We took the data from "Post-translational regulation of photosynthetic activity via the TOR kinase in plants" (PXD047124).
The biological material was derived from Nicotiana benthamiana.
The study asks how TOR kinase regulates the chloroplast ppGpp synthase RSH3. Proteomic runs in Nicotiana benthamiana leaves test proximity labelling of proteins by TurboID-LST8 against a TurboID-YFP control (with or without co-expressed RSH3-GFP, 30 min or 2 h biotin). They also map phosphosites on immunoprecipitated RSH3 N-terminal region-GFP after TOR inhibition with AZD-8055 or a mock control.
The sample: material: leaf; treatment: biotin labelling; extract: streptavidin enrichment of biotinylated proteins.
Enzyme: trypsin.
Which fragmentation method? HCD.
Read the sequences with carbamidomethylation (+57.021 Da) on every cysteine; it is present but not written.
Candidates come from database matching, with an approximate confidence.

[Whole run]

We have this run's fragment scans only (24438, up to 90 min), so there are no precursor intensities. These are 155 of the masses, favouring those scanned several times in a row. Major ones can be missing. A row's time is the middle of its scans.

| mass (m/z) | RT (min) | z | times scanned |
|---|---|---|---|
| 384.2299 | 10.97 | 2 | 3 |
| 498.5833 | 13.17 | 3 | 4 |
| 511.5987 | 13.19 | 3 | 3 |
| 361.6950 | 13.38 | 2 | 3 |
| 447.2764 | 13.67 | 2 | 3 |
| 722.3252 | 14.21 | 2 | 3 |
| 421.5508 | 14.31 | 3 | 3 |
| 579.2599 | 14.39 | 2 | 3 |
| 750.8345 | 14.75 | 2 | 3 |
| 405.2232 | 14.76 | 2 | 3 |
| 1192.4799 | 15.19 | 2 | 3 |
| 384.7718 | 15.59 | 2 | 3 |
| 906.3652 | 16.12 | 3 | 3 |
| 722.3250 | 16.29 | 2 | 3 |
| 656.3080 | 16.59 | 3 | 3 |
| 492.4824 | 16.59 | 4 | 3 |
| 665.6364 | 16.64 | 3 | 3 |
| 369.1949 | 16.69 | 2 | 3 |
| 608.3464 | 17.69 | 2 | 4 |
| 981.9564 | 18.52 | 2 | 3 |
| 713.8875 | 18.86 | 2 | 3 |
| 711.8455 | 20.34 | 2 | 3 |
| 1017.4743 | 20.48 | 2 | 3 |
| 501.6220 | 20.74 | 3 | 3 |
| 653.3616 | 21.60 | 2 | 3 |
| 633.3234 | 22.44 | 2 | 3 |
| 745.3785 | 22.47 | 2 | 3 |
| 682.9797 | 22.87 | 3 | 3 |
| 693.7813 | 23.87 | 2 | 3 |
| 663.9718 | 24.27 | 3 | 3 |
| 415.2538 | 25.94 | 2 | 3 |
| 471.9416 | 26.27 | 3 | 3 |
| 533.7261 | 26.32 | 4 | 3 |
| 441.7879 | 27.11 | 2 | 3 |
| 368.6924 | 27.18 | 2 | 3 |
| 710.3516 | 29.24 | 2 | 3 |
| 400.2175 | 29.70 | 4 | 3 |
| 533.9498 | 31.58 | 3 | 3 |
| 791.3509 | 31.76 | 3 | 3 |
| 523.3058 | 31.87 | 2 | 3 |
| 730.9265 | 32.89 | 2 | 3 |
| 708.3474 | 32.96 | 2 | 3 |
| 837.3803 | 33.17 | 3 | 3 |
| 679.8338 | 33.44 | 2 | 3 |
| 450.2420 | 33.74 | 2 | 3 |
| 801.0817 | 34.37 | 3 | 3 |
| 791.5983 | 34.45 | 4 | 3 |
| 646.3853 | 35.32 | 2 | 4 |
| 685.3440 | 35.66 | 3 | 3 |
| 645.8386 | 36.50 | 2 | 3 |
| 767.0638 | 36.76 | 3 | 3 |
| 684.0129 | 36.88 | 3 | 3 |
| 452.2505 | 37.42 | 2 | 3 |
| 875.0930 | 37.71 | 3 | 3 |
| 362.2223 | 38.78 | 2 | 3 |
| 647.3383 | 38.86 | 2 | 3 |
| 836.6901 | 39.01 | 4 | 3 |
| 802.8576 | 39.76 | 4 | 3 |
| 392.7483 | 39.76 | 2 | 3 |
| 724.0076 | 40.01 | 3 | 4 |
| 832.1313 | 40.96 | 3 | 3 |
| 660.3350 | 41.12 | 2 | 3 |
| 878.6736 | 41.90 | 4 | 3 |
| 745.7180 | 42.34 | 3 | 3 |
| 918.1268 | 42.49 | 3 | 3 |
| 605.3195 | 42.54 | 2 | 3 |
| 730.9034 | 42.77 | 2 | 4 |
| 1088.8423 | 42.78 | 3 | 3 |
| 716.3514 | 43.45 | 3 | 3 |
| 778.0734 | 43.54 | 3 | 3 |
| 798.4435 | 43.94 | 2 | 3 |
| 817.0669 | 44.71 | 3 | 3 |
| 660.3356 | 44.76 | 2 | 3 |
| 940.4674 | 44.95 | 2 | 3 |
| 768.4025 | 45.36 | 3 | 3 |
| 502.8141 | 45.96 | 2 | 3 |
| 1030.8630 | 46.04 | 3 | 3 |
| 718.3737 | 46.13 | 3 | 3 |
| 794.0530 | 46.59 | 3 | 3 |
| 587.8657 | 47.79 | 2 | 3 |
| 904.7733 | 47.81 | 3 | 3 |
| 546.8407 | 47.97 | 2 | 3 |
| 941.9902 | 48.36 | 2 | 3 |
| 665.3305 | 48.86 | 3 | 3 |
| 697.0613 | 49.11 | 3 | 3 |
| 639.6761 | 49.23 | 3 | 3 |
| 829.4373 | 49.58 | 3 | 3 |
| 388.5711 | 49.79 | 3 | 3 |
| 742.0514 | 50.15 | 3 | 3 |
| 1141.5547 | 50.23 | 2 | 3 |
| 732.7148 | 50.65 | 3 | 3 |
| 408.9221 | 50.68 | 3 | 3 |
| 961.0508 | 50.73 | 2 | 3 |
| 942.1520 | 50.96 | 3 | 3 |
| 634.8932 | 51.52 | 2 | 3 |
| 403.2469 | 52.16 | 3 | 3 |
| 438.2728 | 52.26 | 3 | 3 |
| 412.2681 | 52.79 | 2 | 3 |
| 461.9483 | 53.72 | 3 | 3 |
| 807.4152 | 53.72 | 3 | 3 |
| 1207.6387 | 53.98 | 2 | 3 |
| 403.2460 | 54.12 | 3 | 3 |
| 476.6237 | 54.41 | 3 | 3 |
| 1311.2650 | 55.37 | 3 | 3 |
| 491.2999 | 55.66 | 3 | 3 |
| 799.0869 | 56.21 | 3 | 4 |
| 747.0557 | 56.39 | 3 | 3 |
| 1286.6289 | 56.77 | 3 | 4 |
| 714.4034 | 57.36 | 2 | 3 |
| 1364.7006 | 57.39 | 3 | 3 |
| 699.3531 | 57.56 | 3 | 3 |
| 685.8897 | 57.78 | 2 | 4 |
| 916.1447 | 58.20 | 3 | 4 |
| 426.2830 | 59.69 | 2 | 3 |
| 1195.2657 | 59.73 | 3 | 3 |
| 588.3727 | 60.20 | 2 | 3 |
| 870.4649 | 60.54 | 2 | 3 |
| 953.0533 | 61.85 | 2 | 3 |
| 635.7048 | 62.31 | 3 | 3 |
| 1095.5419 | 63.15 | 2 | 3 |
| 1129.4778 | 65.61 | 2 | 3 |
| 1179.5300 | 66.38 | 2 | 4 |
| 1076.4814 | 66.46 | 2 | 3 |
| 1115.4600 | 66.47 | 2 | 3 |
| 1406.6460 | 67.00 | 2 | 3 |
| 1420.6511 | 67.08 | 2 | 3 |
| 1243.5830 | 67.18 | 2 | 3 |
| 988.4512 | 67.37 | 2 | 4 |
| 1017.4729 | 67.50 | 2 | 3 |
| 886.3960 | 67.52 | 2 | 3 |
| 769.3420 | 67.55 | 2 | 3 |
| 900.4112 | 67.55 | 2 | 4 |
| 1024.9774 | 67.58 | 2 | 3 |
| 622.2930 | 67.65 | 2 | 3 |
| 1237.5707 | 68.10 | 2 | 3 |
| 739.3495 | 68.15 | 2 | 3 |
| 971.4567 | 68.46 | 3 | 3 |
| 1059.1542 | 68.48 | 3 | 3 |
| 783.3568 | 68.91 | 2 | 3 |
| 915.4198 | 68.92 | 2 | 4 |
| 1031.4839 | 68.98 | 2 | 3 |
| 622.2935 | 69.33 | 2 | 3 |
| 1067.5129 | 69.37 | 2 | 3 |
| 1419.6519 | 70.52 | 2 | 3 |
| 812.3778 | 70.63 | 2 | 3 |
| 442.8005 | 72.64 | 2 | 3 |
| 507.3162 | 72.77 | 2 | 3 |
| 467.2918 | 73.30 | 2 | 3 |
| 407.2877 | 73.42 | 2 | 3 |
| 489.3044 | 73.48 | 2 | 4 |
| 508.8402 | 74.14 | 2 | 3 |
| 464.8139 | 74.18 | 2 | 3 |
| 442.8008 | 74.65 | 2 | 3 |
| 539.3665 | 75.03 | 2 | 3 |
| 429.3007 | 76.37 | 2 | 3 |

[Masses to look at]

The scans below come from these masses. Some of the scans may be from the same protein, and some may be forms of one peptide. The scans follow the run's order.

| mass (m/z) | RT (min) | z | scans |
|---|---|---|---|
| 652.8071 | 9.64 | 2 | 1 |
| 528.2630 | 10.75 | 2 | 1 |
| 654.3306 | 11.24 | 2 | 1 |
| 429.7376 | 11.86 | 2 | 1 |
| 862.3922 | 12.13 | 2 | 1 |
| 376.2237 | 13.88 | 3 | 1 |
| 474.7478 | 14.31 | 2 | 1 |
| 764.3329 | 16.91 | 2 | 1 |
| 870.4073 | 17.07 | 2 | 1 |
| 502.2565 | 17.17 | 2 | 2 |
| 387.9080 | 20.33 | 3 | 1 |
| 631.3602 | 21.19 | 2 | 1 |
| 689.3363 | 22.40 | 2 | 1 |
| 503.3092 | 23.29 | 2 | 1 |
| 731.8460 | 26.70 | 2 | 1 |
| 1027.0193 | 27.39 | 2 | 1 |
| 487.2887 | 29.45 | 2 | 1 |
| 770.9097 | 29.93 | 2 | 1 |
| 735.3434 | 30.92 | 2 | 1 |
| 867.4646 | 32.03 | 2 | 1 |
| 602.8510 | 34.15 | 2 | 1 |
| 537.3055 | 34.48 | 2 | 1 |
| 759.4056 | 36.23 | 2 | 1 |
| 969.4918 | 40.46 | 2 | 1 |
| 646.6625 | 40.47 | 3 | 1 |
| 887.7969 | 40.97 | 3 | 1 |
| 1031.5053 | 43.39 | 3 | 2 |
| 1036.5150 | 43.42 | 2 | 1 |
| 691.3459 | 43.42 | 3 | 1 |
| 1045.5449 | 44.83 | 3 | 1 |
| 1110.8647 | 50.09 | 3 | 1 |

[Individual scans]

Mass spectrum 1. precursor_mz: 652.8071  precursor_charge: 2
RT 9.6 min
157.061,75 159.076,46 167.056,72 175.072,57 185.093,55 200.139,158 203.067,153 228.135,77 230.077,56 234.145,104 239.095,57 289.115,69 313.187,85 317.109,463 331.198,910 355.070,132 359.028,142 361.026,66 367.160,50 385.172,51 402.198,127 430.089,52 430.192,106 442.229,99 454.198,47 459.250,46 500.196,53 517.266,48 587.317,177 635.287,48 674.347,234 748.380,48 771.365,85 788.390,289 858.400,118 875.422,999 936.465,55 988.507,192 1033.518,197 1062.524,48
Assigned peaks: 234.145 y2 +SK; 331.198 y3 +P; 587.317 y6 +GAQ; 674.347 y7 +S; 788.390 y8 +N; 875.422 y9 +S; 988.507 y10 +L; 203.067 b2 +SD; 317.109 b3 +N; 430.192 b4 +L; 313.187 y3-H2O; 442.229 y4-NH3; 771.365 y8-NH3; 858.400 y9-NH3; 500.196 b5-NH3; 175.072 a2; 289.115 a3; 402.198 a4; 185.093 int. PS; 200.139 int. NL-CO; 228.135 int. NL; 230.077 int. DN
Best hit: SDNLSNSGAQPSK
Confidence: confident
Also possible: none in contention

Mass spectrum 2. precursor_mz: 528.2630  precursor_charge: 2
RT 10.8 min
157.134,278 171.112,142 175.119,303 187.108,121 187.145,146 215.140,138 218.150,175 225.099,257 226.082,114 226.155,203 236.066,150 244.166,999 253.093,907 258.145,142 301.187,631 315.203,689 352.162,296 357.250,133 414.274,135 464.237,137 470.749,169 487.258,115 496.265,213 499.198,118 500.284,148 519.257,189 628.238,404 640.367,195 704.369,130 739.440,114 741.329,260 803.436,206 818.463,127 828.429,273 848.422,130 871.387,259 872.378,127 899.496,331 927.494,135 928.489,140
Assigned peaks: 218.150 y2 +AK; 315.203 y3 +P; 704.369 y6 +M[Oxidation]EI; 803.436 y7 +V; 470.749 y8++ +H; 253.093 b2 +DH; 352.162 b3 +V; 499.198 b4 +M[Oxidation]; 628.238 b5 +E; 741.329 b6 +I; 640.367 y6-CH4SO; 739.440 y7-CH4SO; 225.099 a2; 496.265 precursor-CH4SO++; 519.257 precursor-H2O++
Best hit: DHVM[Oxidation]EIPAK
Confidence: confident
Also possible: none in contention

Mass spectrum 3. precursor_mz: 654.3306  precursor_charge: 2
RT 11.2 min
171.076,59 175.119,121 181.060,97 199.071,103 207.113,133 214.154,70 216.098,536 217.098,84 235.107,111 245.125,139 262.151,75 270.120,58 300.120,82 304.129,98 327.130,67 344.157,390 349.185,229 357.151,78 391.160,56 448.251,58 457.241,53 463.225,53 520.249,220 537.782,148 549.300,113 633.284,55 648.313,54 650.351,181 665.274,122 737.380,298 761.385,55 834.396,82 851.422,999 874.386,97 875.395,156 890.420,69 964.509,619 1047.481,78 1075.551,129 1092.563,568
Assigned peaks: 175.119 y1 +R; 262.151 y2 +S; 349.185 y3 +S; 448.251 y4 +V; 549.300 y5 +T; 650.351 y6 +T; 737.380 y7 +S; 851.422 y8 +N; 964.509 y9 +I; 1092.563 y10 +Q; 216.098 b2 +SQ; 344.157 b3 +Q; 457.241 b4 +I; 245.125 y2-NH3; 834.396 y8-NH3; 537.782 y10-H2O++; 199.071 b2-NH3; 327.130 b3-NH3
Best hit: SQQINSTTVSSR
Confidence: confident
Also possible: none in contention

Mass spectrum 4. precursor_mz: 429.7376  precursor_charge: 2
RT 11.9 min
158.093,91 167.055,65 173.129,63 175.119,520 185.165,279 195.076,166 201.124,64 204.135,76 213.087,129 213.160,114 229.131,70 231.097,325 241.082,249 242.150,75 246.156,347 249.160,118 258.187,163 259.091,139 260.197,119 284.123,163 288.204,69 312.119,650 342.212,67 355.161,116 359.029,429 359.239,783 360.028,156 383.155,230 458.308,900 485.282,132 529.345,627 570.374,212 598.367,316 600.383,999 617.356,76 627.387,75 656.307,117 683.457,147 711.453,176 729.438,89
Assigned peaks: 175.119 y1 +R; 246.156 y2 +A; 359.239 y3 +I; 458.308 y4 +V; 529.345 y5 +A; 600.383 y6 +A; 259.091 b2 +EE; 158.093 y1-NH3; 229.131 y2-NH3; 342.212 y3-NH3; 241.082 b2-H2O; 312.119 b3-H2O; 383.155 b4-H2O; 231.097 a2; 185.165 int. VI-CO; 213.160 int. VI; 242.150 int. AAV
Best hit: EEAAVIAR
Confidence: confident
Also possible: none in contention

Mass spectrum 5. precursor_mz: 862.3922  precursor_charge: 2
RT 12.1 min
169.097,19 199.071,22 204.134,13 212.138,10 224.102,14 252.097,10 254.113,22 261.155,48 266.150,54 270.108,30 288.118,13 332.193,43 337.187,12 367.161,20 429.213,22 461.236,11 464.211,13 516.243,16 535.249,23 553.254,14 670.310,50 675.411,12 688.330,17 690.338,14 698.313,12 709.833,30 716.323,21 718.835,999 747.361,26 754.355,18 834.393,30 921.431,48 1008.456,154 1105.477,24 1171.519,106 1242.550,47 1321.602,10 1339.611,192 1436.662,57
Assigned peaks: 204.134 y2 +GK; 261.155 y3 +G; 332.193 y4 +A; 461.236 y5 +E; 690.338 y7 +TQ; 747.361 y8 +G; 834.393 y9 +S; 921.431 y10 +S; 1008.456 y11 +S; 1171.519 y12 +Y; 1242.550 y13 +A; 1339.611 y14 +P; 670.310 y14++; 1436.662 y15 +P; 718.835 y15++; 754.355 y16++ +A; 288.118 b3 +ESA; 716.323 b7; 1321.602 y14-H2O; 709.833 y15-H2O++; 199.071 b2-H2O; 270.108 b3-H2O; 367.161 b4-H2O; 464.211 b5-H2O; 535.249 b6-H2O; 698.313 b7-H2O; 688.330 a7; 169.097 int. AP; 266.150 int. APP; 337.187 int. APPA; 429.213 int. PPAY; 516.243 int. PPAYS
Best hit: ESAPPAYSSSGTQEAGGK
Confidence: confident
Also possible: none in contention

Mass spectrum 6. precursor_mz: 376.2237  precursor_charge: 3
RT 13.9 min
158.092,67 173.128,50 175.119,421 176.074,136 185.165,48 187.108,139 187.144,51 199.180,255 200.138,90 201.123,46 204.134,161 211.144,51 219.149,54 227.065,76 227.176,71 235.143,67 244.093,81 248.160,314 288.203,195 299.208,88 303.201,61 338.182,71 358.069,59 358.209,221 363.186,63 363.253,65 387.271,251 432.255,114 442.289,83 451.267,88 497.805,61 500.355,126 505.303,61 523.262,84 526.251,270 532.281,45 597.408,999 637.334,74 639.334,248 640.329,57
Assigned peaks: 175.119 y1 +R; 288.203 y2 +I; 387.271 y3 +V; 500.355 y4 +L; 597.408 y5 +P; 299.208 y5++; 363.253 y6++ +K; 442.289 y8++ +SA; 244.093 b2 +DQ; 158.092 y1-NH3; 497.805 y9-NH3++; 227.065 b2-NH3; 200.138 int. AK; 211.144 int. PL
Best hit: DQSAKPLVIR
Confidence: confident
Also possible: none in contention

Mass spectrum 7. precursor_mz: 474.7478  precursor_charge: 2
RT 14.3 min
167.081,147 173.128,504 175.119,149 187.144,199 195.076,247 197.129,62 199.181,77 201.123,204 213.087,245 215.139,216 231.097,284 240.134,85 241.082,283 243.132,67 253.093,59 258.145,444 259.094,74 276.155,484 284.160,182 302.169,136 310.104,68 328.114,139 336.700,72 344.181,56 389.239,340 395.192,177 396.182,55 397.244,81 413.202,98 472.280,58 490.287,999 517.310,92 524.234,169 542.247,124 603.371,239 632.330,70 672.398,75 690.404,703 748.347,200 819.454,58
Assigned peaks: 276.155 y2 +EK; 389.239 y3 +I; 490.287 y4 +T; 603.371 y5 +L; 690.404 y6 +S; 259.094 b2 +EE; 258.145 y2-H2O; 472.280 y4-H2O; 672.398 y6-H2O; 336.700 y6-H2O++; 241.082 b2-H2O; 328.114 b3-H2O; 542.247 b5-H2O; 231.097 a2; 173.128 int. SL-CO; 187.144 int. LT-CO; 197.129 int. LT-H2O; 201.123 int. SL; 215.139 int. LT; 243.132 int. IE; 284.160 int. SLT-H2O; 302.169 int. SLT; 344.181 int. TIE
Best hit: EESLTIEK
Confidence: confident
Also possible: none in contention

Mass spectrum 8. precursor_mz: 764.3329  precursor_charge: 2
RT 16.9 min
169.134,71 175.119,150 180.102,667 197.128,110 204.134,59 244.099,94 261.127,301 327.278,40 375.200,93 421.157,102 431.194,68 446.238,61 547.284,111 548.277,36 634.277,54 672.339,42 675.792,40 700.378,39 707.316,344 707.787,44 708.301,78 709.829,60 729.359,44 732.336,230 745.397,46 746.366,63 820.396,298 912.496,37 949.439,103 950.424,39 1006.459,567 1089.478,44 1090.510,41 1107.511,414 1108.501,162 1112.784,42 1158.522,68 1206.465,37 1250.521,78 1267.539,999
Assigned peaks: 175.119 y1 +R; 375.200 y3 +AE; 446.238 y4 +A; 547.284 y5 +T; 707.316 y6 +C; 820.396 y7 +I; 949.439 y8 +E; 1006.459 y9 +G; 1107.511 y10 +T; 1267.539 y11 +C; 634.277 y11++; 707.787 y12++ +M[Oxidation]; 261.127 b2 +LM[Oxidation]; 421.157 b3 +C; 1250.521 y11-NH3; 675.792 y12-CH4SO++; 197.128 b2-CH4SO; 1089.478 b10-CH4SO; 732.336 precursor-CH4SO++
Best hit: LM[Oxidation]CTGEICTAAER
Confidence: confident
Also possible: none in contention

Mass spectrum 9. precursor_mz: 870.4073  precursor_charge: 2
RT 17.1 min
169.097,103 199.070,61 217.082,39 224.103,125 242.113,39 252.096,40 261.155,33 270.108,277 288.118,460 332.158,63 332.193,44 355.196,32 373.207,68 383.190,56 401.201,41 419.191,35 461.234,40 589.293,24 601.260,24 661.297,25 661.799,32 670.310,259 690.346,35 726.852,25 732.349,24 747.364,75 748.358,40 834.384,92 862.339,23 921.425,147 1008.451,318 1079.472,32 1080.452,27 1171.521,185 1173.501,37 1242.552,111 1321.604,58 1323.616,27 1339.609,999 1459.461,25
Assigned peaks: 261.155 y3 +GGK; 332.193 y4 +A; 461.234 y5 +E; 589.293 y6 +Q; 690.346 y7 +T; 747.364 y8 +G; 834.384 y9 +S; 921.425 y10 +S; 1008.451 y11 +S; 1171.521 y12 +Y; 1242.552 y13 +A; 1339.609 y14 +P; 670.310 y14++; 726.852 y15++ +L; 217.082 b2 +ES; 288.118 b3 +A; 401.201 b4 +L; 732.349 b7 +PAY; 1321.604 y14-H2O; 661.297 y14-H2O++; 661.799 y14-NH3++; 199.070 b2-H2O; 270.108 b3-H2O; 383.190 b4-H2O; 373.207 a4; 169.097 int. PA; 332.158 int. PAY; 419.191 int. PAYS
Best hit: ESALPAYSSSGTQEAGGK
Confidence: leaning
Also possible: none in contention

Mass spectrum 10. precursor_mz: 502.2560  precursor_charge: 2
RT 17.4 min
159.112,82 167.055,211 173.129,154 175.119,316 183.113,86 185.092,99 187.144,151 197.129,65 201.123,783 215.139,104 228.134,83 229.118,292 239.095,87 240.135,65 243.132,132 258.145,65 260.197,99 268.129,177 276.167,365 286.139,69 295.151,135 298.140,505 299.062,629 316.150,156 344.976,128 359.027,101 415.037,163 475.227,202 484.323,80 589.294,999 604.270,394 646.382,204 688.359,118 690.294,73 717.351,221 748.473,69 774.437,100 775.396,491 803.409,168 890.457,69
Assigned peaks: 175.119 y1 +R; 276.167 y2 +T; 589.294 y5 +PTD; 295.151 y5++; 688.359 y6 +V; 775.396 y7 +S; 229.118 b2 +DL; 316.150 b3 +S; 298.140 b3-H2O; 201.123 a2; 197.129 int. VP
Best hit: DLSVPTDTR
Confidence: confident
Also possible: none in contention

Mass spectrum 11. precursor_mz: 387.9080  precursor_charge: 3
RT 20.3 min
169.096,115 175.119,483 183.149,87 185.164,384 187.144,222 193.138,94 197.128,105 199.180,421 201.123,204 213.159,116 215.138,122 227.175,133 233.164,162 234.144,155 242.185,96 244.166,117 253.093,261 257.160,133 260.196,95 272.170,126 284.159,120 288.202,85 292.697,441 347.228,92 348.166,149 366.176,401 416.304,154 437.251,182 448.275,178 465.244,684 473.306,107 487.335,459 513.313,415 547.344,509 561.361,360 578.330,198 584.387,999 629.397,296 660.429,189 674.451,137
Assigned peaks: 175.119 y1 +R; 487.335 y4 +ALK; 584.387 y5 +P; 292.697 y5++; 253.093 b2 +HD; 366.176 b3 +L; 465.244 b4 +V; 578.330 b5 +L; 348.166 b3-H2O; 437.251 a4; 169.096 int. PA; 185.164 int. LV-CO; 213.159 int. LV; 242.185 int. LK
Best hit: HDLVLPALKR
Confidence: confident
Also possible: none in contention

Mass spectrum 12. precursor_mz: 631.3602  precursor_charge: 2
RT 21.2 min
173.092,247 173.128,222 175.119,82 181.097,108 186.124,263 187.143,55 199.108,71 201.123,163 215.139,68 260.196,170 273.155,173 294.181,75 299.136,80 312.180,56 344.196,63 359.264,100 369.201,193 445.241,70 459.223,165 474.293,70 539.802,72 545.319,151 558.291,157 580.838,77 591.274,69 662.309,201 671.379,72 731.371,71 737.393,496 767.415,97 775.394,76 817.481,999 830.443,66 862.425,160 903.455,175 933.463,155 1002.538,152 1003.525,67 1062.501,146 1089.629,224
Assigned peaks: 260.196 y2 +LK; 359.264 y3 +V; 474.293 y4 +D; 817.481 y7 +PFV; 1089.629 y10 +SGK; 545.319 y10++; 580.838 y11++ +A; 173.092 b2 +TA; 445.241 b5 +SGK; 903.455 b9; 299.136 b4-H2O; 186.124 int. GK; 273.155 int. SGK; 344.196 int. PFV; 459.223 int. PFVD; 558.291 int. PFVDV; 671.379 int. PFVDVL
Best hit: TASGKPFVDVLK
Confidence: confident
Also possible: none in contention

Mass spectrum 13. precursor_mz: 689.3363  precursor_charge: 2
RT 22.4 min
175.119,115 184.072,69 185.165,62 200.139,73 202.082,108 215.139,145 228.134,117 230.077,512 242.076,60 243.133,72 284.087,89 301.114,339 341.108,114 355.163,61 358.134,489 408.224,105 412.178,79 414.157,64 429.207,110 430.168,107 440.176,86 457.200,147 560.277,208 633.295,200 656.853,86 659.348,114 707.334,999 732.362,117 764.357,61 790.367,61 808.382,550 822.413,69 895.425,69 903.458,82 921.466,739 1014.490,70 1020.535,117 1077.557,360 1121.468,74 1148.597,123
Assigned peaks: 408.224 y3 +NFK; 707.334 y6 +PSD; 808.382 y7 +T; 921.466 y8 +L; 1020.535 y9 +V; 1077.557 y10 +G; 1148.597 y11 +A; 230.077 b2 +ND; 301.114 b3 +A; 358.134 b4 +G; 457.200 b5 +V; 790.367 y7-H2O; 903.458 y8-H2O; 284.087 b3-NH3; 341.108 b4-NH3; 440.176 b5-NH3; 202.082 a2; 429.207 a5; 215.139 int. LT; 228.134 int. AGV
Best hit: NDAGVLTPSDNFK
Confidence: confident
Also possible: none in contention

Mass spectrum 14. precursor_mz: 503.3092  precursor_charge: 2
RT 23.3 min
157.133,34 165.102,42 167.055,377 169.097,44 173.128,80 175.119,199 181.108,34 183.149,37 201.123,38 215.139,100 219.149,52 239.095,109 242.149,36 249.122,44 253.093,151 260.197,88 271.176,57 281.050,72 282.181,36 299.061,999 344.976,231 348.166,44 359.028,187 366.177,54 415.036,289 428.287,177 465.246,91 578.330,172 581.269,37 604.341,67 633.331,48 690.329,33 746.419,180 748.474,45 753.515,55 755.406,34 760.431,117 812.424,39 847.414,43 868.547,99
Compared with scan 11, the neutral mass is about 156.10 Da lighter. Shared peaks include scan 11's b2, b3, b4 and b5. Shifted by that mass: that scan's y5 to 428.287 (y4 here).
Assigned peaks: 260.197 y2 +LK; 428.287 y4 +PA; 753.515 y7 +LVL; 868.547 y8 +D; 253.093 b2 +HD; 366.177 b3 +L; 465.246 b4 +V; 578.330 b5 +L; 746.419 b7 +PA; 348.166 b3-H2O; 282.181 int. LPA
Best hit: HDLVLPALK
Confidence: confident
Also possible: none in contention

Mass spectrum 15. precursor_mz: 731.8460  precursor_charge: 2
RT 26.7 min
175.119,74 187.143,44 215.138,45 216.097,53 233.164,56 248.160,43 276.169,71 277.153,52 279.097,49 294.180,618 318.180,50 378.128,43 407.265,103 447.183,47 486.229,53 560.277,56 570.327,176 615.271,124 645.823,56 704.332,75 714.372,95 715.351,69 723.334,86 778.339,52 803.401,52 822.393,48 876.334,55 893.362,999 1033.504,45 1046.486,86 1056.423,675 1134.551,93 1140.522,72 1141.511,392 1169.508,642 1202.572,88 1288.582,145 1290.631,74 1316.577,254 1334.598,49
Assigned peaks: 294.180 y2 +FK; 407.265 y3 +L; 570.327 y4 +Y; 486.229 b4; 615.271 b5 +E; 778.339 b6 +Y; 893.362 b7 +D; 447.183 b7++; 1056.423 b8 +Y; 1169.508 b9 +L; 1316.577 b10 +F; 276.169 y2-H2O; 277.153 y2-NH3; 1288.582 y10-H2O; 876.334 b7-NH3; 1141.511 a9; 723.334 precursor-NH3++; 279.097 int. YD
Best hit: RAEEEYDYLFK
Confidence: confident
Also possible: none in contention

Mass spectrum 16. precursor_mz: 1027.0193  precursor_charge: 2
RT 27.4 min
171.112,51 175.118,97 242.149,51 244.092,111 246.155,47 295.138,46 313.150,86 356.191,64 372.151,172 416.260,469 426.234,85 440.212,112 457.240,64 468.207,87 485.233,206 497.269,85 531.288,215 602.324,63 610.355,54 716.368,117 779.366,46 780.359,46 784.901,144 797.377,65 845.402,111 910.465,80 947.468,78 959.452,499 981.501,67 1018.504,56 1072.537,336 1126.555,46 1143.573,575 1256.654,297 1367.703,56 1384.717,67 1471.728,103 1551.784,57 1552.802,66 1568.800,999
Assigned peaks: 175.118 y1 +R; 246.155 y2 +A; 416.260 y4 +GL; 531.288 y5 +N[Deamidated]; 602.324 y6 +A; 716.368 y7 +N; 845.402 y8 +E; 959.452 y9 +N; 1072.537 y10 +I; 1143.573 y11 +A; 1256.654 y12 +L; 1384.717 y13 +Q; 1568.800 y15 +PS; 784.901 y15++; 171.112 b2 +IG; 242.149 b3 +A; 356.191 b4 +N; 485.233 b5 +E; 797.377 b8 +PSQ; 910.465 b9 +L; 981.501 b10 +A; 1126.555 y11-NH3; 1367.703 y13-NH3; 1551.784 y15-NH3; 468.207 b5-NH3; 779.366 b8-H2O; 780.359 b8-NH3; 457.240 a5; 1018.504 precursor-NH3++; 244.092 int. NE; 295.138 int. PSQ-H2O; 313.150 int. PSQ; 372.151 int. GANE; 426.234 int. PSQL; 497.269 int. PSQLA; 610.355 int. PSQLAI
Best hit: IGANEPSQLAINENAN[Deamidated]GLAR
Confidence: confident
Also possible: none in contention

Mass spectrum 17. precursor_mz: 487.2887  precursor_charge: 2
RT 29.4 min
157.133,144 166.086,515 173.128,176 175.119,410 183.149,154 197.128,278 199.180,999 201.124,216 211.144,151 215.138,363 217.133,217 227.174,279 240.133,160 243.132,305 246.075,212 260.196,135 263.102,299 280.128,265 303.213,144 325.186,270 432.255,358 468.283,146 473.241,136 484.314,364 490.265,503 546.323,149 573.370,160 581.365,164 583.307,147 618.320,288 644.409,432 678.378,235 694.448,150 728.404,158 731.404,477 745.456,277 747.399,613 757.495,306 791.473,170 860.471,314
Assigned peaks: 166.086 y1 +F; 280.128 y2 +N; 490.265 y4 +PL; 747.399 y6 +KE; 227.174 b2 +LL; 484.314 b4 +KE; 581.365 b5 +P; 694.448 b6 +L; 263.102 y2-NH3; 473.241 y4-NH3; 199.180 a2; 183.149 int. PL-CO; 211.144 int. PL; 325.186 int. PLN; 468.283 int. LKEP
Best hit: LLKEPLNF
Confidence: confident
Also possible: none in contention

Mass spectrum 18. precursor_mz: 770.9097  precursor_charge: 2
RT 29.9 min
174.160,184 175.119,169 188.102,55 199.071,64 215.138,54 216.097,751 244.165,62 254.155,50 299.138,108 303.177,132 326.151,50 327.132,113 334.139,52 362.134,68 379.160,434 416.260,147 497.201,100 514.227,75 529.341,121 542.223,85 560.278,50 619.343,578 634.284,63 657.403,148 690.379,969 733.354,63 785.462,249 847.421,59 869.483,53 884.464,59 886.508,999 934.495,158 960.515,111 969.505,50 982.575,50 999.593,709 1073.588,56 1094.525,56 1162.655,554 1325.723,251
Assigned peaks: 175.119 y1 +R; 303.177 y2 +Q; 416.260 y3 +I; 529.341 y4 +L; 657.403 y5 +Q; 785.462 y6 +Q; 886.508 y7 +T; 999.593 y8 +I; 1162.655 y9 +Y; 1325.723 y10 +Y; 216.097 b2 +TN; 379.160 b3 +Y; 542.223 b4 +Y; 869.483 y7-NH3; 982.575 y8-NH3; 199.071 b2-NH3; 362.134 b3-NH3; 188.102 a2; 514.227 a4; 215.138 int. IT; 299.138 int. YY-CO; 327.132 int. YY
Best hit: TNYYITQQLIQR
Confidence: confident
Also possible: none in contention

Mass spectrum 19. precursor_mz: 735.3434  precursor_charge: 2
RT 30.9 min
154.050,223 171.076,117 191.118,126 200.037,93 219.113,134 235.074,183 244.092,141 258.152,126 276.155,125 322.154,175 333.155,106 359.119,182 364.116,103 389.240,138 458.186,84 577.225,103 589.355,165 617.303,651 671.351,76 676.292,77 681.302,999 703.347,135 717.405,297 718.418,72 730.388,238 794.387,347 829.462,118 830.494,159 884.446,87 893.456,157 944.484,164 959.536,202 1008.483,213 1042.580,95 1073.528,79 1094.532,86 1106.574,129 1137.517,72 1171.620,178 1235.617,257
Assigned peaks: 322.154 y2 +M[Oxidation]R; 681.302 y5 +PFD; 794.387 y6 +I; 893.456 y7 +V; 1008.483 y8 +D; 1137.517 y9 +E; 219.113 b2 +FA; 333.155 b3 +N; 577.225 b5 +ED; 676.292 b6 +V; 617.303 y5-CH4SO; 730.388 y6-CH4SO; 944.484 y8-CH4SO; 1073.528 y9-CH4SO; 191.118 a2; 359.119 int. NED; 458.186 int. NEDV
Best hit: FANEDVIPFDM[Oxidation]R
Confidence: confident
Also possible: none in contention

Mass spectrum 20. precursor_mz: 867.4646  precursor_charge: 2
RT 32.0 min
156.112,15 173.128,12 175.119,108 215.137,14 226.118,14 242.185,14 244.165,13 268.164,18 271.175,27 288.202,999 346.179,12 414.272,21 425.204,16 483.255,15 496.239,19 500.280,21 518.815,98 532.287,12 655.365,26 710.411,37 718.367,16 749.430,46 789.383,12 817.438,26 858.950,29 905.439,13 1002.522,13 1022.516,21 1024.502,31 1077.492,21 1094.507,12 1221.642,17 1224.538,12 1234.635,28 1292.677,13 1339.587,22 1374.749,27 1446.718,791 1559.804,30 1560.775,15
Assigned peaks: 175.119 y1 +R; 288.202 y2 +I; 500.280 y4 +PD; 710.411 y6 +PI; 518.815 y9++ +AVR; 655.365 y12++ +ASD; 425.204 b4; 496.239 b5 +A; 1024.502 b10; 1234.635 b12 +PI; 1446.718 b14 +PD; 1559.804 b15 +I; 271.175 y2-NH3; 483.255 y4-NH3; 268.164 a3; 858.950 precursor-NH3++
Best hit: [Gln->pyro-Glu]-QAIEASDAVRPIPDIR
Confidence: fairly confident
Also possible: none in contention

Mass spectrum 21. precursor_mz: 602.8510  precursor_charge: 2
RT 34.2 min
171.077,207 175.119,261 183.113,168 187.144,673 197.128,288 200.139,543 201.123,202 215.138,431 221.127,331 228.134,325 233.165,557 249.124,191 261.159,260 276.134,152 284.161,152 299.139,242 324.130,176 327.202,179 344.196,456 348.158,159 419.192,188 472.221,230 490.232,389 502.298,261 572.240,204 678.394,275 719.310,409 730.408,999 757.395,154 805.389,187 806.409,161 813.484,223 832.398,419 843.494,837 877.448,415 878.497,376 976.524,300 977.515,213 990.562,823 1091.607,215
Assigned peaks: 502.298 y5; 730.408 y7 +EV; 843.494 y8 +L; 990.562 y9 +F; 1091.607 y10 +T; 215.138 b2 +LT; 200.139 y2-H2O; 201.123 y2-NH3; 197.128 b2-H2O; 344.196 b3-H2O; 187.144 a2
Best hit: LTFLEVNGLAK
Confidence: confident
Also possible: none in contention

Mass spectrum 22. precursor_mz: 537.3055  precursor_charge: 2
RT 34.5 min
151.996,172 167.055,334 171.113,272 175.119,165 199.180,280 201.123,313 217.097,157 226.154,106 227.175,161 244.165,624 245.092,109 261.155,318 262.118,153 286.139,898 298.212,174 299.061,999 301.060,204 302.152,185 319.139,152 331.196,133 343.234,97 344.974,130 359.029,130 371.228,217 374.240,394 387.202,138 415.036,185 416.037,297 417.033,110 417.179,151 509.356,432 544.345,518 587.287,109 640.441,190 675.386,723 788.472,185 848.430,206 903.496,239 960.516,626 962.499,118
Assigned peaks: 261.155 y2 +NK; 374.240 y3 +L; 544.345 y5 +GI; 675.386 y6 +M; 788.472 y7 +I; 903.496 y8 +D; 960.516 y9 +G; 171.113 b2 +LG; 286.139 b3 +D; 587.287 b6 +IMG; 302.152 int. IMG; 417.179 int. GDIM
Best hit: LGDIMGILNK
Confidence: confident
Also possible: none in contention

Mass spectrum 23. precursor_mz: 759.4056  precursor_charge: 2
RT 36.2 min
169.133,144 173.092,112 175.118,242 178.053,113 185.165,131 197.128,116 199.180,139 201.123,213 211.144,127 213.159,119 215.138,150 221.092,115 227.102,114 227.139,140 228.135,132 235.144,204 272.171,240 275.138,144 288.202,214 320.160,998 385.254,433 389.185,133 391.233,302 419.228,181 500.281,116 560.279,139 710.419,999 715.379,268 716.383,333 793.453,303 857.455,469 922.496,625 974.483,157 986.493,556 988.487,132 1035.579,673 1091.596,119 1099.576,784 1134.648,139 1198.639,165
Assigned peaks: 175.118 y1 +R; 272.171 y2 +P; 385.254 y3 +L; 500.281 y4 +D; 710.419 y6 +PL; 857.455 y7 +M[Oxidation]; 986.493 y8 +E; 1099.576 y9 +L; 1198.639 y10 +V; 320.160 b3 +VGY; 419.228 b4 +V; 793.453 y7-CH4SO; 922.496 y8-CH4SO; 1035.579 y9-CH4SO; 1134.648 y10-CH4SO; 391.233 a4; 185.165 int. VL-CO; 211.144 int. PL; 213.159 int. VL; 221.092 int. GY
Best hit: VGYVLEM[Oxidation]PLDLPR
Confidence: confident
Also possible: none in contention

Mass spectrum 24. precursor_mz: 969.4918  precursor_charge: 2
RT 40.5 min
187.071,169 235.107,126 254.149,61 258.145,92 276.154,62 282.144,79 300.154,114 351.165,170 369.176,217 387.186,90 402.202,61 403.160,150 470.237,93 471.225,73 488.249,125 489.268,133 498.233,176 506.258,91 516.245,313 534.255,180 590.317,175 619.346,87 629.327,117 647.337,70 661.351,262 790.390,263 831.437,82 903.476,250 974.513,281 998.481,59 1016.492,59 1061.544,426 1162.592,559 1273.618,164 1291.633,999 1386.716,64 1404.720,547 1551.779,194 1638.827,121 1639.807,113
Assigned peaks: 276.154 y2 +EK; 489.268 y4 +NV; 590.317 y5 +T; 661.351 y6 +A; 790.390 y7 +E; 903.476 y8 +L; 974.513 y9 +A; 1061.544 y10 +S; 1162.592 y11 +T; 1291.633 y12 +E; 1404.720 y13 +I; 1551.779 y14 +F; 1638.827 y15 +S; 187.071 b2 +EG; 300.154 b3 +L; 387.186 b4 +S; 534.255 b5 +F; 647.337 b6 +I; 258.145 y2-H2O; 1273.618 y12-H2O; 1386.716 y13-H2O; 282.144 b3-H2O; 369.176 b4-H2O; 516.245 b5-H2O; 629.327 b6-H2O; 506.258 a5; 619.346 a6; 235.107 int. SF
Best hit: EGLSFIETSALEATNVEK
Confidence: confident
Also possible: none in contention

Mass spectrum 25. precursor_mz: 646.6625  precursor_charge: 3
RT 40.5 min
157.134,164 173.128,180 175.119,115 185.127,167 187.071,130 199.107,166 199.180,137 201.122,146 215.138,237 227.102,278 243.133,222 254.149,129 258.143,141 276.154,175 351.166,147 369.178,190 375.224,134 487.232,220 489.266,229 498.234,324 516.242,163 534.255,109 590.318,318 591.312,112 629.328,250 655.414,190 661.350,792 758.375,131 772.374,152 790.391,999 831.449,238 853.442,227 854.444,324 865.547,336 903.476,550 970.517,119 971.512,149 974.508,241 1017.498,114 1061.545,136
Same neutral mass as scan 24, at another charge and at about the same time. Recurring here: scan 24's y2, y4, y5, y6, y7, y8, y9 and y10.
Assigned peaks: 276.154 y2 +EK; 375.224 y3 +V; 489.266 y4 +N; 590.318 y5 +T; 661.350 y6 +A; 790.391 y7 +E; 903.476 y8 +L; 974.508 y9 +A; 1061.545 y10 +S; 187.071 b2 +EG; 534.255 b5 +LSF; 258.143 y2-H2O; 772.374 y7-H2O; 369.178 b4-H2O; 516.242 b5-H2O; 629.328 b6-H2O; 758.375 b7-H2O; 157.134 int. AL-CO; 173.128 int. LS-CO; 185.127 int. AL; 201.122 int. LS; 215.138 int. IE-CO; 243.133 int. IE
Best hit: EGLSFIETSALEATNVEK
Confidence: confident
Also possible: none in contention

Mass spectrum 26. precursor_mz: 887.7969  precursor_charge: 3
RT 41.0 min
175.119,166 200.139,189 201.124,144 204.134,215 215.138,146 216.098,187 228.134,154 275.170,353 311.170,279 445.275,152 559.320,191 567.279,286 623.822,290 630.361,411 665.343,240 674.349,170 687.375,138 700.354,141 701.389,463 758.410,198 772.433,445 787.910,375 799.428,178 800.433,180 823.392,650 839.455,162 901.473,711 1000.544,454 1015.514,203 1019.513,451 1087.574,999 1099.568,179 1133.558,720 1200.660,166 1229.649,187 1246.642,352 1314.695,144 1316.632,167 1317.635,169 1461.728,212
Assigned peaks: 204.134 y2 +GK; 275.170 y3 +A; 445.275 y5 +GI; 559.320 y6 +N; 630.361 y7 +A; 701.389 y8 +A; 772.433 y9 +A; 901.473 y10 +E; 1000.544 y11 +V; 1087.574 y12 +S; 1200.660 y13 +I; 1314.695 y14 +N; 823.392 b8; 1019.513 b10 +PV; 1133.558 b11 +N; 567.279 b11++; 1246.642 b12 +I; 623.822 b12++; 674.349 b13++ +T; 1461.728 b14 +N; 787.910 b15++ +I; 1229.649 b25++; 665.343 b13-H2O++; 200.139 int. NI-CO; 201.124 int. LS; 215.138 int. IT; 216.098 int. TN; 228.134 int. NI; 311.170 int. PVN
Best hit: DALSIHDAPVNITNISVEAAANGIAGK
Confidence: confident
Also possible: none in contention

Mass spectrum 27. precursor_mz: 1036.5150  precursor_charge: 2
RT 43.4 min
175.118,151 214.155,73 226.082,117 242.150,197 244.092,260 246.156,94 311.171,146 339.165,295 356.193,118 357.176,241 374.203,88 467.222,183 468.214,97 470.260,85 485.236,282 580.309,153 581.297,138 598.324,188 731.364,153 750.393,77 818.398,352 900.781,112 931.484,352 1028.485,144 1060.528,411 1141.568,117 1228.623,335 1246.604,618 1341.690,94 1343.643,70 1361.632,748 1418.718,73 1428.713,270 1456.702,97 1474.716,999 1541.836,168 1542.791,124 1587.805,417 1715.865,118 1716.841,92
Assigned peaks: 175.118 y1 +R; 246.156 y2 +A; 731.364 y6; 818.398 y7 +S; 931.484 y8 +L; 1060.528 y9 +E; 1246.604 y10 +W; 1361.632 y11 +D; 1474.716 y12 +L; 1587.805 y13 +I; 1715.865 y14 +Q; 244.092 b2 +EN; 357.176 b3 +L; 485.236 b4 +Q; 598.324 b5 +I; 1141.568 b9; 1456.702 y12-H2O; 226.082 b2-H2O; 339.165 b3-H2O; 467.222 b4-H2O; 468.214 b4-NH3; 580.309 b5-H2O; 581.297 b5-NH3; 214.155 int. LQ-CO; 242.150 int. LQ; 356.193 int. NLQ; 470.260 int. QILD
Best hit: ENLQILDWELSNEEIAR
Confidence: confident
Also possible: none in contention

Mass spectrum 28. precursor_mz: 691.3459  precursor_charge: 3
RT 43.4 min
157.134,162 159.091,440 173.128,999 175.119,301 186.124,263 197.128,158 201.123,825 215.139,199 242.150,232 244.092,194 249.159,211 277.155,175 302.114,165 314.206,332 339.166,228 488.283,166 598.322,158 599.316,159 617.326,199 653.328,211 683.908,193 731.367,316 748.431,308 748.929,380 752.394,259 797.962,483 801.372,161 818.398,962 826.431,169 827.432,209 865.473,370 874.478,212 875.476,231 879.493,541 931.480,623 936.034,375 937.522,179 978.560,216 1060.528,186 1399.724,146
The same neutral mass as scan 27, in a different charge state and at about the same time. Shared peaks include scan 27's b2, b5, y1, y6, y7, y8 and y9.
Assigned peaks: 175.119 y1 +R; 488.283 y4 +EIA; 617.326 y5 +E; 731.367 y6 +N; 818.398 y7 +S; 931.480 y8 +L; 1060.528 y9 +E; 244.092 b2 +EN; 598.322 b5 +LQI; 826.431 b7 +LD; 599.316 y5-H2O; 801.372 y7-NH3; 339.166 b3-H2O; 159.091 Imm-W
Best hit: ENLQILDWELSNEEIAR
Confidence: confident
Also possible: none in contention

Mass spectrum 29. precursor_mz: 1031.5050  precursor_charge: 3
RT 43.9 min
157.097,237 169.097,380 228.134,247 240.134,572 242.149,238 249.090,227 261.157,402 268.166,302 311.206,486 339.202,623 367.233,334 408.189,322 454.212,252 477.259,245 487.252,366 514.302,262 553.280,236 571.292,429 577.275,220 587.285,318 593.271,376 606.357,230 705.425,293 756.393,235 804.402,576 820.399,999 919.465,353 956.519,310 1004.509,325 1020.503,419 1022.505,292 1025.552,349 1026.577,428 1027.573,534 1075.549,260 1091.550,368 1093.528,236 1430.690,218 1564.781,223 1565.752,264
Assigned peaks: 261.157 y2 +NK; 408.189 y3 +M[Oxidation]; 593.271 y5 +NA; 820.399 y7 +NL; 919.465 y8 +V; 1020.503 y9 +T; 1091.550 y10 +A; 571.292 b6; 956.519 y9-CH4SO; 454.212 b5-H2O; 553.280 b6-H2O; 240.134 int. PAA; 242.149 int. AAV; 268.166 int. AVP; 339.202 int. PAAV; 367.233 int. VPAV; 514.302 int. PAVVF
Best hit: TMPAAVPAVVFLSGGQSEEEATVNLNAM[Oxidation]NK via the M+1 peak
Confidence: fairly confident
Also possible: none in contention

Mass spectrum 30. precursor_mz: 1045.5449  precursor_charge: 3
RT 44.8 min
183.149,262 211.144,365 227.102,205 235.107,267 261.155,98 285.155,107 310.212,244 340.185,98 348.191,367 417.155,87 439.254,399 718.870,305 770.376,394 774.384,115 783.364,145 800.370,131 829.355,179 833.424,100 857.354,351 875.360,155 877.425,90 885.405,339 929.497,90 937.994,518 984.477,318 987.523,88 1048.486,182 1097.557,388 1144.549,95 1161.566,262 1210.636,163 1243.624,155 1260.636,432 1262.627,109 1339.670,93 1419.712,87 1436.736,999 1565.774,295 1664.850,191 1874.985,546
Assigned peaks: 261.155 y2 +NK; 770.376 y7; 885.405 y8 +D; 984.477 y9 +V; 1097.557 y10 +L; 1210.636 y11 +I; 1339.670 y12 +E; 1436.736 y13 +P; 718.870 y13++; 1565.774 y14 +E; 1664.850 y15 +V; 1874.985 y17 +PI; 937.994 y17++; 987.523 y18++ +V; 235.107 b2 +YA; 348.191 b3 +I; 877.425 b7; 1048.486 b9 +NG; 1161.566 b10 +L; 1260.636 b11 +V; 1419.712 y13-NH3; 774.384 y14-H2O++; 1144.549 b10-NH3; 183.149 int. PI-CO; 211.144 int. PI; 227.102 int. EP; 285.155 int. NGL; 310.212 int. LVP; 340.185 int. PEI; 417.155 int. CQQ; 439.254 int. PIVE
Best hit: YAIICQQNGLVPIVEPEILVDGSHDINK
Confidence: confident
Also possible: none in contention

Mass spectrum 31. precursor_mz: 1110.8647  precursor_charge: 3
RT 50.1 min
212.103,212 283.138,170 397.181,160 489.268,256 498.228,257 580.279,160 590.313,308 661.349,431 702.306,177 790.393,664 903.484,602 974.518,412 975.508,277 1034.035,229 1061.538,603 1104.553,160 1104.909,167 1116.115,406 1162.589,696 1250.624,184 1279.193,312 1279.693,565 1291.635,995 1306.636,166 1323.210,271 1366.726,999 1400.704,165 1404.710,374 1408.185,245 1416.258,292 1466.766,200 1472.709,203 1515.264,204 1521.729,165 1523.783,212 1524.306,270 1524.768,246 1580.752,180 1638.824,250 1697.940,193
Relative to scan 24, this peptide measures about 1392.60 Da heavier. The peaks in common include scan 24's y7, y8, y9, y10, y11, y12, y13 and y15.
Assigned peaks: 489.268 y4; 590.313 y5 +T; 661.349 y6 +A; 790.393 y7 +E; 903.484 y8 +L; 974.518 y9 +A; 1061.538 y10 +S; 1162.589 y11 +T; 1291.635 y12 +E; 1404.710 y13 +I; 1638.824 y15 +SF; 1250.624 y23++; 1408.185 y26++ +DAQ[Deamidated]; 1472.709 y27++ +E; 1580.752 y29++ +DT; 702.306 b7; 1306.636 y24-NH3++; 498.228 b5-H2O
Best hit: AVDTEDAQ[Deamidated]SFAEKEGLSFIETSALEATNVEK
Confidence: fairly confident
Also possible: AVDTEDAQSFAEKEGLSFIETSALEATNVEK via the M+1 peak [doubtful]

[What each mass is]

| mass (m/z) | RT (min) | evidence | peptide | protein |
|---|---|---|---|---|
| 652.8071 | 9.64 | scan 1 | SDNLSNSGAQPSK | Membrane protein of ER body-like protein isoform X1 (A0A1U7Y0K2) |
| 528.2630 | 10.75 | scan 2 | DHVM[Oxidation]EIPAK | Uncharacterized protein LOC104233865 (A0A1U7XGN4) |
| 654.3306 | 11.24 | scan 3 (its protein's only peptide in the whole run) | SQQINSTTVSSR | Coatomer subunit beta-1 (A0AC58U480) (rests on one peptide) |
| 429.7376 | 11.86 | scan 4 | EEAAVIAR | Uncharacterized protein At2g24330-like (A0A1U7VGI1) |
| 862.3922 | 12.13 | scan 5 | ESAPPAYSSSGTQEAGGK | Membrane protein of ER body-like protein isoform X1 (A0A1U7Y0K2) |
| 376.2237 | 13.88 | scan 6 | DQSAKPLVIR | Membrane protein of ER body-like protein isoform X1 (A0A1U7Y0K2) |
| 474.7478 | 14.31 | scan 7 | EESLTIEK | Membrane protein of ER body-like protein isoform X1 (A0A1U7Y0K2) |
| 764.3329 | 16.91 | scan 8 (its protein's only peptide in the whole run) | LM[Oxidation]CTGEICTAAER | Endoplasmic reticulum transmembrane protein (A0A1U7VZM1) (rests on one peptide) |
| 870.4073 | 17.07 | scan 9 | ESALPAYSSSGTQEAGGK (uncertain) | - |
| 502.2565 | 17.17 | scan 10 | DLSVPTDTR | ATP synthase subunit O, mitochondrial (A0A1U7UVI9) |
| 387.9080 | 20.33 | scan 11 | HDLVLPALKR | Methylecgonone reductase-like (A0A1U7WIQ0) |
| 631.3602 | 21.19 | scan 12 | TASGKPFVDVLK | Fructose-bisphosphate aldolase (A0A1U7XHJ7) |
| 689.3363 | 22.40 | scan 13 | NDAGVLTPSDNFK | a variant or close relative of Membrane protein of ER body-like protein isoform X1 (A0A1U7Y0K2) |
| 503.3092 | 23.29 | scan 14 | HDLVLPALK | Methylecgonone reductase-like (A0A1U7WIQ0) |
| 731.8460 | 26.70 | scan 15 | RAEEEYDYLFK | Ras-related protein RABA2a (A0A1U7W4Y8) |
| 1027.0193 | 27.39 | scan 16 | IGANEPSQLAINENAN[Deamidated]GLAR | Fructose-bisphosphate aldolase (A0A1U7XHJ7) |
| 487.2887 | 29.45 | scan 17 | LLKEPLNF | ATP synthase subunit O, mitochondrial (A0A1U7UVI9) |
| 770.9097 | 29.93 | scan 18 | TNYYITQQLIQR | Uncharacterized protein At2g24330-like (A0A1U7VGI1) |
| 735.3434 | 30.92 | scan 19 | FANEDVIPFDM[Oxidation]R | Methylecgonone reductase-like (A0A1U7WIQ0) |
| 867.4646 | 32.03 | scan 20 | [Gln->pyro-Glu]-QAIEASDAVRPIPDIR | 50S ribosomal protein L19, chloroplastic-like (A0A1U7WUM5) |
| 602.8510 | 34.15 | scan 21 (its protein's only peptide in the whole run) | LTFLEVNGLAK | ascorbate ferrireductase (transmembrane) (A0A1U7WLN9) (rests on one peptide) |
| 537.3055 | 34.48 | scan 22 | LGDIMGILNK | 50S ribosomal protein L19, chloroplastic-like (A0A1U7WUM5) |
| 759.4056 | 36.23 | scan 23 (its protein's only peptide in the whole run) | VGYVLEM[Oxidation]PLDLPR | Cation/calcium exchanger 1-like (A0A1U7URG7) (rests on one peptide) |
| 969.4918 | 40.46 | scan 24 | EGLSFIETSALEATNVEK | Ras-related protein RABA2a (A0A1U7W4Y8) |
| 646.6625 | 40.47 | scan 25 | EGLSFIETSALEATNVEK | Ras-related protein RABA2a (A0A1U7W4Y8) |
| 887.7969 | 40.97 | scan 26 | DALSIHDAPVNITNISVEAAANGIAGK | Membrane protein of ER body-like protein isoform X1 (A0A1U7Y0K2) |
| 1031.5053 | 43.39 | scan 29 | TMPAAVPAVVFLSGGQSEEEATVNLNAM[Oxidation]NK via the M+1 peak | Fructose-bisphosphate aldolase (A0A1U7XHJ7) |
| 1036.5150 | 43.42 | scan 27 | ENLQILDWELSNEEIAR | Methylecgonone reductase-like (A0A1U7WIQ0) |
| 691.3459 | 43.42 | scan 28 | ENLQILDWELSNEEIAR | Methylecgonone reductase-like (A0A1U7WIQ0) |
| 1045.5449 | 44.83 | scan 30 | YAIICQQNGLVPIVEPEILVDGSHDINK | Fructose-bisphosphate aldolase (A0A1U7XHJ7) |
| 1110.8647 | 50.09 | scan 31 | AVDTEDAQ[Deamidated]SFAEKEGLSFIETSALEATNVEK | Ras-related protein RABA2a (A0A1U7W4Y8) |

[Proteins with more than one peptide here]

- Scans 1, 5, 6, 7, 13 and 26: 6 peptides of Membrane protein of ER body-like protein isoform X1 (LOC104242138, A0A1U7Y0K2, Nicotiana sylvestris) or of its close relatives.
- Scans 4 and 18: 2 peptides of Uncharacterized protein At2g24330-like (LOC104215795, A0A1U7VGI1, Nicotiana sylvestris). These scans cover residues 61-68 and 166-177 of its 404 residues.
- Scans 10 and 17: 2 peptides of ATP synthase subunit O, mitochondrial (LOC104210943, A0A1U7UVI9, Nicotiana sylvestris). These scans cover residues 103-111 and 231-238 of its 238 residues.
- Scans 11, 14, 19, 27 and 28: 4 peptides of Methylecgonone reductase-like (LOC104224214, A0A1U7WIQ0, Nicotiana sylvestris). These scans cover residues 95-104, 135-146 and 275-291 of its 324 residues.
- Scans 12, 16, 29 and 30: 4 peptides of Fructose-bisphosphate aldolase (LOC104236811, A0A1U7XHJ7, Nicotiana sylvestris). These scans cover residues 83-94, 149-196 and 254-283 of its 358 residues.
- Scans 15, 24, 25 and 31: 3 peptides of Ras-related protein RABA2a (LOC104220508, A0A1U7W4Y8, Nicotiana sylvestris). These scans cover residues 4-14 and 134-164 of its 215 residues.
- Scans 20 and 22: 2 peptides of 50S ribosomal protein L19, chloroplastic-like (LOC104229964, A0A1U7WUM5, Nicotiana sylvestris). These scans cover residues 102-127 of its 216 residues.